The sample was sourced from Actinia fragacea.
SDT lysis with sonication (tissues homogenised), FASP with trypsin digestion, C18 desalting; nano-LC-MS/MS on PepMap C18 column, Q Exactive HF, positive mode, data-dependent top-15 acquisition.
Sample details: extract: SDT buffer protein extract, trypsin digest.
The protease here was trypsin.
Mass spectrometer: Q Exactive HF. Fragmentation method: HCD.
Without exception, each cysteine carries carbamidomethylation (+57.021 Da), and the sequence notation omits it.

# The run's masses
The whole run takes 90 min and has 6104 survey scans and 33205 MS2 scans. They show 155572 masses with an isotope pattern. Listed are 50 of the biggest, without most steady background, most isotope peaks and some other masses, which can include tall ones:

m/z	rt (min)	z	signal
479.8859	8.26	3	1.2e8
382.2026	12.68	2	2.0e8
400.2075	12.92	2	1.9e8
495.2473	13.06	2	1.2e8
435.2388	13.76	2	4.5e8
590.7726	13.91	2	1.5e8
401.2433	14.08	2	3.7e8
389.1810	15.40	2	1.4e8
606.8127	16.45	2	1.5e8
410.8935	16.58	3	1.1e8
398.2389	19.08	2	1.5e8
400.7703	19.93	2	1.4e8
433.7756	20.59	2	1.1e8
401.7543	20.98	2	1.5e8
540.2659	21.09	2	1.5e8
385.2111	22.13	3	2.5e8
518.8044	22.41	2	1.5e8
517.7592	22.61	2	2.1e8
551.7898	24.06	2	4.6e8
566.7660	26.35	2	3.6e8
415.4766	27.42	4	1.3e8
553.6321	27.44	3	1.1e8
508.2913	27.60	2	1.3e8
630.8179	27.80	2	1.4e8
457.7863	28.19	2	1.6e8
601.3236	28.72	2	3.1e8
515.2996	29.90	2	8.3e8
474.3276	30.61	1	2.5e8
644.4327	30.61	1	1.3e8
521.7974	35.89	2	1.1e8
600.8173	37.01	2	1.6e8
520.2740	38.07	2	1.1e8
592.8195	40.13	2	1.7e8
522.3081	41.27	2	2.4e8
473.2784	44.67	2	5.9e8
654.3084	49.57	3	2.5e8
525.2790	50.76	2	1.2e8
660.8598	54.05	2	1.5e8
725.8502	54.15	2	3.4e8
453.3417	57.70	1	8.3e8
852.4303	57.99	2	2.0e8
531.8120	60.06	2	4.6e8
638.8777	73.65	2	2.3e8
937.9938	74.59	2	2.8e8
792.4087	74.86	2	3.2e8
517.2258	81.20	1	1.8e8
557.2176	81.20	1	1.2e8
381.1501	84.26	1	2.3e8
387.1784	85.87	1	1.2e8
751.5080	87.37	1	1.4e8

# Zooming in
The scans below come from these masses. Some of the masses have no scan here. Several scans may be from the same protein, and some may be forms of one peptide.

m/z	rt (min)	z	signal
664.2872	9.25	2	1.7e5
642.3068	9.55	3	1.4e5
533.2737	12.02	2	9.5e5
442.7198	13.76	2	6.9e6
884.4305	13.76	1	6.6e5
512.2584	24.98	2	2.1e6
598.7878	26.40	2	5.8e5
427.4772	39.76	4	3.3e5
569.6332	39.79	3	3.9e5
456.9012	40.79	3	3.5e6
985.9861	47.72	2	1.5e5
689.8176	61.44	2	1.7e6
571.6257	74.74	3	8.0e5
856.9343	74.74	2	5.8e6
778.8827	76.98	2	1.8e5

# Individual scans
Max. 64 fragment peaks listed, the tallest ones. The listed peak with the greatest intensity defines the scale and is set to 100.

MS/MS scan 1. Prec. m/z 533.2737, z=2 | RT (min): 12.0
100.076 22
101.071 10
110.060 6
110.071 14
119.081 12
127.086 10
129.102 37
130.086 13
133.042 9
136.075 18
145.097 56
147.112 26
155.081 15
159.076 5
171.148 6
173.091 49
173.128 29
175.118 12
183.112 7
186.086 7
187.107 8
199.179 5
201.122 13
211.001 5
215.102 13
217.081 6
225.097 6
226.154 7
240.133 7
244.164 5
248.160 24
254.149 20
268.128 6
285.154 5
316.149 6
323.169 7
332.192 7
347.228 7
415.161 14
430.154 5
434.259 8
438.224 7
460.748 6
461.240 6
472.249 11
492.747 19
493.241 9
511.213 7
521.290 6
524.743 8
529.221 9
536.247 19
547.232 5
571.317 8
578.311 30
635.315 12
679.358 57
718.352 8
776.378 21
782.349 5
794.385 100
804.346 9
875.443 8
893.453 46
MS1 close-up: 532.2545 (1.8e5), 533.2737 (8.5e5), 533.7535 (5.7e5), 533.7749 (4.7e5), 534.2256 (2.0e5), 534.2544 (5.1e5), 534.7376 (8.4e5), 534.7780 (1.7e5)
Fragment assignments:
mz,ion
147.112,y1
248.160,y2
347.228,y3
434.259,y4
521.290,y5
578.311,y6
679.358,y7
794.385,y8
893.453,y9
173.091,b2
129.102,y1-H2O
130.086,y1-NH3
776.378,y8-H2O
875.443,y9-H2O
438.224,y9-H2O^2+
155.081,b2-H2O
254.149,b3-H2O
145.097,a2
244.164,a3
159.076,int(TG)
173.128,int(TV-CO)
183.112,int(TV-H2O)
187.107,int(SV)
201.122,int(TV)
215.102,int(VD)
217.081,int(DT)
316.149,int(TVD)
Suggested sequence: ATVDTGSSVTK
Estimated confidence: confident, 99%
Protein: Centrosomal protein of 41 kDa-like (LOC116306083, A0A6P8IXS2, Actinia tenebrosa)

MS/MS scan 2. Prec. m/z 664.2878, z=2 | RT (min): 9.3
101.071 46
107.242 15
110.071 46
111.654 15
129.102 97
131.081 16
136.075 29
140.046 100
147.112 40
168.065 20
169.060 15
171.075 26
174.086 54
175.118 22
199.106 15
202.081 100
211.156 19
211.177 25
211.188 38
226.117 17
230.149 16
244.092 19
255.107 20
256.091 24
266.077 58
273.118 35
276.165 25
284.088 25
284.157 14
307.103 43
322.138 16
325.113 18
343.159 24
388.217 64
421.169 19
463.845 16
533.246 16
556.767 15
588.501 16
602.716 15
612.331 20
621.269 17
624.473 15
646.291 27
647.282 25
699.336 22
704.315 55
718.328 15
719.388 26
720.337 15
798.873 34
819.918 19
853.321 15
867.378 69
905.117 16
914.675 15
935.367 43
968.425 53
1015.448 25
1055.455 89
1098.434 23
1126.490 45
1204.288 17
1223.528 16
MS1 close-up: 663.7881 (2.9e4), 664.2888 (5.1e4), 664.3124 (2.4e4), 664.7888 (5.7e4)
Fragment assignments:
mz,ion
147.112,y1
388.217,y4
704.315,y7
867.378,y8
968.425,y9
1055.455,y10
1126.490,y11
202.081,b2
273.118,b3
129.102,y1-H2O
255.107,b3-H2O
256.091,b3-NH3
174.086,a2
136.075,Imm-Y
Suggested sequence: NSASTYSNDGPSK
Estimated confidence: confident, 99%
Protein: Uncharacterized protein LOC116294312 (LOC116294312, A0A6P8HQA9, Actinia tenebrosa)

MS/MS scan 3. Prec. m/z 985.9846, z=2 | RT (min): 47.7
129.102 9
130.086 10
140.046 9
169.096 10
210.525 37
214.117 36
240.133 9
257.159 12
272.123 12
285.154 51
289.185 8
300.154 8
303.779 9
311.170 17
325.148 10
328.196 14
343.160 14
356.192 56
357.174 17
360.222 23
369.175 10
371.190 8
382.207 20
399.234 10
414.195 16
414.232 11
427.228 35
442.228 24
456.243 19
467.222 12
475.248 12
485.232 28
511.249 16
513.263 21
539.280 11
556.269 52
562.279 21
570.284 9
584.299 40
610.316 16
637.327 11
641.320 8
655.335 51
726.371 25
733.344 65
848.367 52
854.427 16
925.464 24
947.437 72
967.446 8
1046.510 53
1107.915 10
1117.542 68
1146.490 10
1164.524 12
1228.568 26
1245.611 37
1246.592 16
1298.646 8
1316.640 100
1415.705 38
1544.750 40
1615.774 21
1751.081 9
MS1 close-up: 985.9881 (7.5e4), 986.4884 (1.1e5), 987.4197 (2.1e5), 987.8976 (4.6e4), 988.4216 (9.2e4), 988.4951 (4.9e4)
Fragment assignments:
mz,ion
289.185,y3
360.222,y4
475.248,y5
562.279,y6
733.344,y8
848.367,y9
947.437,y10
1046.510,y11
1117.542,y12
1245.611,y13
1316.640,y14
1415.705,y15
1544.750,y16
1615.774,y17
214.117,b3
285.154,b4
356.192,b5
427.228,b6
556.269,b7
655.335,b8
726.371,b9
854.427,b10
925.464,b11
129.102,y1-H2O
130.086,y1-NH3
1228.568,y13-NH3
637.327,b8-H2O
257.159,a4
328.196,a5
399.234,a6
272.123,int(AAE)
300.154,int(AEV)
343.160,int(AAAE)
371.190,int(AAEV)
Suggested sequence: AAAAAAEVAQAVVDGNSDAAAK
Estimated confidence: fairly confident, 90%
Protein: Uncharacterized protein LOC116305141 (LOC116305141, A0A1D8RAC7, Actinia tenebrosa)

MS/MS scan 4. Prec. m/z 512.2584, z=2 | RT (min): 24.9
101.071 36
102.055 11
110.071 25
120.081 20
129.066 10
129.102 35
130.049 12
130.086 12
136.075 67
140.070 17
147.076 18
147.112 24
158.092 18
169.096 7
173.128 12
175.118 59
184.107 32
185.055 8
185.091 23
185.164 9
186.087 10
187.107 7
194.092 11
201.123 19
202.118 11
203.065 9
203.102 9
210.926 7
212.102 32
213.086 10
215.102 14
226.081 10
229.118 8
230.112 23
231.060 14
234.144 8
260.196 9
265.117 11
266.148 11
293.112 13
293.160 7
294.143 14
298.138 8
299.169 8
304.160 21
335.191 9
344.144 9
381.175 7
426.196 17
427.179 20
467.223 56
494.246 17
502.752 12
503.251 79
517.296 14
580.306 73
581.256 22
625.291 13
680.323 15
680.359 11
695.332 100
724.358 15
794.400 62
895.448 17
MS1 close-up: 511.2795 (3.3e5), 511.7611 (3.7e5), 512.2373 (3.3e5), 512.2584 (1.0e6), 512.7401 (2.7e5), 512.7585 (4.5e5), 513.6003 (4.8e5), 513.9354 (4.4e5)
Fragment assignments:
mz,ion
175.118,y1
304.160,y2
467.223,y3
580.306,y4
695.332,y5
794.400,y6
895.448,y7
230.112,b2
158.092,y1-NH3
212.102,b2-H2O
213.086,b2-NH3
426.196,b4-H2O
427.179,b4-NH3
101.071,a1
202.118,a2
503.251,precursor-H2O^2+
173.128,int(TV-CO)
187.107,int(VD-CO)
201.123,int(TV)
215.102,int(VD)
229.118,int(DL)
265.117,int(YE-CO)
293.112,int(YE)
102.055,Imm-E
136.075,Imm-Y
Suggested sequence: QTVDLYER
Estimated confidence: confident, 99%
Protein: Myophilin-like isoform X1 (LOC116302598, A0A6P8IMJ4, Actinia tenebrosa)

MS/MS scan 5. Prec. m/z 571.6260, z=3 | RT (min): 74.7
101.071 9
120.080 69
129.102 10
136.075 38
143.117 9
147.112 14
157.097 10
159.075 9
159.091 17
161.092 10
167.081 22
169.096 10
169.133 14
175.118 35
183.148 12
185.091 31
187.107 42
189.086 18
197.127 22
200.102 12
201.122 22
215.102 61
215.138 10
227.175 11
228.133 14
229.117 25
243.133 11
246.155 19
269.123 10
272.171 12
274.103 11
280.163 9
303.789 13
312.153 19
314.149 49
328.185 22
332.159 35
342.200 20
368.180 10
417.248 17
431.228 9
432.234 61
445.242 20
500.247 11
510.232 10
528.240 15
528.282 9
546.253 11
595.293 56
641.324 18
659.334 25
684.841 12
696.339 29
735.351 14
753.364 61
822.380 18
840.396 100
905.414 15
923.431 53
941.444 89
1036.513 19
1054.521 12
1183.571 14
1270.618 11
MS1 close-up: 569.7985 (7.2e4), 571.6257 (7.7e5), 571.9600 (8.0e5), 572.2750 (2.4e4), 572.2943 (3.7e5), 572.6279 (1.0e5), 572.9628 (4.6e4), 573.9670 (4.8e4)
Fragment assignments:
mz,ion
175.118,y1
246.155,y2
432.234,y3
595.293,y4
696.339,y5
753.364,y6
840.396,y7
941.444,y8
1054.521,y9
215.102,b2
328.185,b3
659.334,b6
735.351,y6-H2O
368.180,y6-H2O^2+
822.380,y7-H2O
923.431,y8-H2O
1036.513,y9-H2O
1270.618,y11-H2O
641.324,b6-H2O
187.107,a2
157.097,int(PS-CO)
159.075,int(GT)
161.092,int(TS-CO)
167.081,int(PS-H2O)
185.091,int(PS)
189.086,int(TS)
197.127,int(LT-H2O)
201.122,int(DL-CO)
215.138,int(LT)
229.117,int(DL)
314.149,int(PSF-H2O)
332.159,int(PSF)
445.242,int(LPSF)
120.080,Imm-F
136.075,Imm-Y
159.091,Imm-W
Suggested sequence: VDLPSFLTSGTYWAR
Estimated confidence: confident, 99%
Protein: Ganglioside GM2 activator-like (LOC116307943, A0A6P8J8N3, Actinia tenebrosa)

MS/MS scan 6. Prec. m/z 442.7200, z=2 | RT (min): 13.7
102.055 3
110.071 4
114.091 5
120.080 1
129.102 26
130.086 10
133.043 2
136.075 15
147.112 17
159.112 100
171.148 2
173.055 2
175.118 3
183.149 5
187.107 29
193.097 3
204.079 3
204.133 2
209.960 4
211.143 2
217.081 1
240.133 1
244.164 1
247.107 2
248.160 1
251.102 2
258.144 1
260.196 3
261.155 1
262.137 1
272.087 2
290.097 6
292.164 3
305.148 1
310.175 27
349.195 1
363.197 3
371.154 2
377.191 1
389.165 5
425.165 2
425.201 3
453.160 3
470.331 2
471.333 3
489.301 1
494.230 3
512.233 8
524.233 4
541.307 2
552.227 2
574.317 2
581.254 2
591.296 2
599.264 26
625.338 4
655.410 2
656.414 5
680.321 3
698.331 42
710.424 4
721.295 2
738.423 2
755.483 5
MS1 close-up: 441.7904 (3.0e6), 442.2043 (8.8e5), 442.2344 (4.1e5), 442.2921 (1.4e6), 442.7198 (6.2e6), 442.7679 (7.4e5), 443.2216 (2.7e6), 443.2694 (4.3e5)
Fragment assignments:
mz,ion
147.112,y1
310.175,y2
425.201,y3
512.233,y4
599.264,y5
698.331,y6
187.107,b2
129.102,y1-H2O
130.086,y1-NH3
292.164,y2-H2O
581.254,y5-H2O
680.321,y6-H2O
159.112,a2
272.087,int(SSD-H2O)
290.097,int(SSD)
389.165,int(VSSD)
453.160,int(SSDY)
136.075,Imm-Y
Suggested sequence: SVVSSDYK
Estimated confidence: confident, 99%
Protein: Uncharacterized protein LOC116296163 isoform X1 (LOC116296163, A0A6P8I4Z4, Actinia tenebrosa)

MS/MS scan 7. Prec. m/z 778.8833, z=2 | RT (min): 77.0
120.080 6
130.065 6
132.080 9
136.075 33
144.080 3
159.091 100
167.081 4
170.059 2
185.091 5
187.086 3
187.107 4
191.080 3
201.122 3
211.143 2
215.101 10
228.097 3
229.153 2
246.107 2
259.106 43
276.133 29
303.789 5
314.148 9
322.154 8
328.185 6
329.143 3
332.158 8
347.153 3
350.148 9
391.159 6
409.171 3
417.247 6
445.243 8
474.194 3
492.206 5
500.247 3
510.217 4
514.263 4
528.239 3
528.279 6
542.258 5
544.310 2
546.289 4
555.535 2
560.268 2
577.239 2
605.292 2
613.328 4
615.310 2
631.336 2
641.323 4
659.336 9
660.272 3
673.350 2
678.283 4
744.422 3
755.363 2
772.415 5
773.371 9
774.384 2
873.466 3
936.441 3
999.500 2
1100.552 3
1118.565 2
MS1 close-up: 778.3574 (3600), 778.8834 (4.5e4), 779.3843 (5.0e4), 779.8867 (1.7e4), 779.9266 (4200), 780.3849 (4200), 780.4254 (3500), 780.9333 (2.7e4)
Against scan 5, the neutral mass is about 156.10 Da lighter. The peaks in common include scan 5's b2, b3 and b6. Moved by the same mass: scan 5's y3 to 276.133 (y2 here).
Fragment assignments:
mz,ion
276.133,y2
215.101,b2
328.185,b3
659.336,b6
772.415,b7
873.466,b8
1118.565,b11
641.323,b6-H2O
999.500,b10-H2O
1100.552,b11-H2O
187.107,a2
744.422,a7
167.081,int(PS-H2O)
185.091,int(PS)
211.143,int(LP)
228.097,int(TSG-H2O)
246.107,int(TSG)
314.148,int(PSF-H2O)
322.154,int(YW-CO)
332.158,int(PSF)
347.153,int(TSGT)
350.148,int(YW)
409.171,int(SGTY)
445.243,int(LPSF)
546.289,int(PSFLT)
120.080,Imm-F
136.075,Imm-Y
159.091,Imm-W
Suggested sequence: VDLPSFLTSGTYWA
Estimated confidence: confident, 99%
Protein: Ganglioside GM2 activator-like (LOC116307943, A0A6P8J8N3, Actinia tenebrosa)

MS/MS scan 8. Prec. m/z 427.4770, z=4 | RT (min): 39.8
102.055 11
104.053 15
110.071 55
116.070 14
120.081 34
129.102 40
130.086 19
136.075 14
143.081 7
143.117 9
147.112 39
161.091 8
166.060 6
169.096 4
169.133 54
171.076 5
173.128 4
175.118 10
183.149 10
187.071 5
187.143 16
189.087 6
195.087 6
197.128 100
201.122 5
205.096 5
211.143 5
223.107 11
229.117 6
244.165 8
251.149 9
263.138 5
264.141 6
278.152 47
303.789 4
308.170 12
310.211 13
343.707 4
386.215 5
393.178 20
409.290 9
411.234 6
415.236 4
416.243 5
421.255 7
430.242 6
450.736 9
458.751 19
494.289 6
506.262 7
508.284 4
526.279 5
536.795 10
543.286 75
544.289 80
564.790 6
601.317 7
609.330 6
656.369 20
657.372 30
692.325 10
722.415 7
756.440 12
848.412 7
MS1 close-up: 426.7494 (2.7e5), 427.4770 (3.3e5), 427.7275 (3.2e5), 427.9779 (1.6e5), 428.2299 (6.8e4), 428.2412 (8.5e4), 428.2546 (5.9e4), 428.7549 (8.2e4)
Fragment assignments:
mz,ion
147.112,y1
278.152,y2
393.178,y3
506.262,y4
692.325,y6
848.412,y8
189.087,b2
609.330,b6
722.415,b7
430.242,b8^2+
458.751,b9^2+
508.284,b10^2+
536.795,b11^2+
601.317,b12^2+
129.102,y1-H2O
130.086,y1-NH3
171.076,b2-H2O
161.091,a2
308.170,int(LHG)
421.255,int(LHGL)
102.055,Imm-E
104.053,Imm-M
110.071,Imm-H
Suggested sequence: STLHGLIHGVGEIDMK
Estimated confidence: confident, 99%
Protein: Centrosomal protein of 41 kDa-like (LOC116306083, A0A6P8IXS2, Actinia tenebrosa)

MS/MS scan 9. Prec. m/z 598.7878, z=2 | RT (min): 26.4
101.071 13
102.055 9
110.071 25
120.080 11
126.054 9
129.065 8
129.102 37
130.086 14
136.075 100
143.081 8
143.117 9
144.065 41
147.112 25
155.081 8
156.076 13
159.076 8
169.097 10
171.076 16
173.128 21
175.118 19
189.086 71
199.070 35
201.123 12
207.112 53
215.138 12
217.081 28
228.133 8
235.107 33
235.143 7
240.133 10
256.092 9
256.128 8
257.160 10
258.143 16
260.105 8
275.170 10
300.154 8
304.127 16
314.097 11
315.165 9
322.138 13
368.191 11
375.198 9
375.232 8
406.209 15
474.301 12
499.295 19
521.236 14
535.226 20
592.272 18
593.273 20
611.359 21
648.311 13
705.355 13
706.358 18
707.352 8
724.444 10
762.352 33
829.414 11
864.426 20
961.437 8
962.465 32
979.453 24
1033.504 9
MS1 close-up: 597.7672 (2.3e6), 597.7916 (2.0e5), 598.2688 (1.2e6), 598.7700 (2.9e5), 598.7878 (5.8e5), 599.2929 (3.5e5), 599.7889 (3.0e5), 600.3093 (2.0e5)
Fragment assignments:
mz,ion
147.112,y1
375.198,y3
535.226,y4
648.311,y5
762.352,y6
962.465,y8
1033.504,y9
235.107,b2
322.138,b3
129.102,y1-H2O
130.086,y1-NH3
304.127,b3-H2O
207.112,a2
315.165,int(SIN)
136.075,Imm-Y
Suggested sequence: YASINLCNNK
Estimated confidence: confident, 99%
Protein: Uncharacterized protein LOC116294312 (LOC116294312, A0A6P8HQA9, Actinia tenebrosa)

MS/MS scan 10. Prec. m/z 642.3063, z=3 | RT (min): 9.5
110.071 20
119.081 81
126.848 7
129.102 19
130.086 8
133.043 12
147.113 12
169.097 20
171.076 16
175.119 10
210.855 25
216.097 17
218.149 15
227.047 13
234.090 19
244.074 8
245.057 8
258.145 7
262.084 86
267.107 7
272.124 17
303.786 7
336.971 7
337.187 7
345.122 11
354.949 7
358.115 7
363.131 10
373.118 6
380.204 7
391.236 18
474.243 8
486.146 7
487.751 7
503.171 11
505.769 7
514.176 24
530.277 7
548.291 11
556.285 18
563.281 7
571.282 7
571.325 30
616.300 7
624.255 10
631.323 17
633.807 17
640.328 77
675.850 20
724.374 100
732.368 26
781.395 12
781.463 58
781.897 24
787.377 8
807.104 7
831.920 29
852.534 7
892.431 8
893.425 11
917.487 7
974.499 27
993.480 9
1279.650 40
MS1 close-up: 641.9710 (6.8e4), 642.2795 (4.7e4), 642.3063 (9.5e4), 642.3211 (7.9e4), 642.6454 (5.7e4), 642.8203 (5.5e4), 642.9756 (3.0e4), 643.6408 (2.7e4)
Fragment assignments:
mz,ion
147.113,y1
218.149,y2
732.368,y7
917.487,y9
974.499,y10
487.751,y10^2+
556.285,y11^2+
1279.650,y13
640.328,y13^2+
675.850,y14^2+
724.374,y15^2+
781.395,y16^2+
831.920,y17^2+
262.084,b2
363.131,b3
129.102,y1-H2O
130.086,y1-NH3
631.323,y13-H2O^2+
244.074,b2-H2O
345.122,b3-H2O
234.090,a2
169.097,int(PA)
216.097,int(TN)
258.145,int(SGL)
337.187,int(PAPA)
380.204,int(HGGK)
474.243,int(PAPAH)
548.291,int(PAHGGK)
110.071,Imm-H
133.043,Imm-C(cam)
781.897,y16^2+ isotope
Suggested sequence: TCTNPAPAHGGKPCSGLAK at M+1
Estimated confidence: confident, 98%
Protein: Uncharacterized protein LOC116296163 isoform X1 (LOC116296163, A0A6P8I4Z4, Actinia tenebrosa)

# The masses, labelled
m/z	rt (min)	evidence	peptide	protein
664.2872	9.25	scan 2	NSASTYSNDGPSK	Uncharacterized protein LOC116294312 (A0A6P8HQA9)
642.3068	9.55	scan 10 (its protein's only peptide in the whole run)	TCTNPAPAHGGKPCSGLAK at M+1	Uncharacterized protein LOC116296163 isoform X1 (A0A6P8I4Z4) (rests on one peptide)
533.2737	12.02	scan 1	ATVDTGSSVTK	Centrosomal protein of 41 kDa-like (A0A6P8IXS2)
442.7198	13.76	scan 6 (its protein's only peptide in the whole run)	SVVSSDYK	Uncharacterized protein LOC116296163 isoform X1 (A0A6P8I4Z4) (rests on one peptide)
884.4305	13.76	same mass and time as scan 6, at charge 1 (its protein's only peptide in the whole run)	SVVSSDYK	Uncharacterized protein LOC116296163 isoform X1 (A0A6P8I4Z4) (rests on one peptide)
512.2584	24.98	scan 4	QTVDLYER	Myophilin-like isoform X1 (A0A6P8IMJ4)
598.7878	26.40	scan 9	YASINLCNNK	Uncharacterized protein LOC116294312 (A0A6P8HQA9)
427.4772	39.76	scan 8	STLHGLIHGVGEIDMK	Centrosomal protein of 41 kDa-like (A0A6P8IXS2)
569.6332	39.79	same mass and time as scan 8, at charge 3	STLHGLIHGVGEIDMK	Centrosomal protein of 41 kDa-like (A0A6P8IXS2)
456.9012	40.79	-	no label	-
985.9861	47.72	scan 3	AAAAAAEVAQAVVDGNSDAAAK	Uncharacterized protein LOC116305141 (A0A1D8RAC7)
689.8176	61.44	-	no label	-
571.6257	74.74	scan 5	VDLPSFLTSGTYWAR	Ganglioside GM2 activator-like (A0A6P8J8N3)
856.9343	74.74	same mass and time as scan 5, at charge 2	VDLPSFLTSGTYWAR	Ganglioside GM2 activator-like (A0A6P8J8N3)
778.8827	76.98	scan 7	VDLPSFLTSGTYWA	Ganglioside GM2 activator-like (A0A6P8J8N3)

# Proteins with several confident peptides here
- Scans 1 and 8: 2 peptides of Centrosomal protein of 41 kDa-like (LOC116306083, A0A6P8IXS2, Actinia tenebrosa). These scans cover residues 28-38 and 133-148 of its 365 residues.
- Scans 2 and 9: 2 peptides of Uncharacterized protein LOC116294312 (LOC116294312, A0A6P8HQA9, Actinia tenebrosa). These scans cover residues 128-140 and 195-204 of its 219 residues.
- Scans 5 and 7: 2 peptides of Ganglioside GM2 activator-like (LOC116307943, A0A6P8J8N3, Actinia tenebrosa). These scans cover residues 136-150 of its 172 residues.
- Scans 6 and 10: 2 peptides of Uncharacterized protein LOC116296163 isoform X1 (LOC116296163, A0A6P8I4Z4, Actinia tenebrosa). These scans cover residues 45-52 and 198-216 of its 894 residues.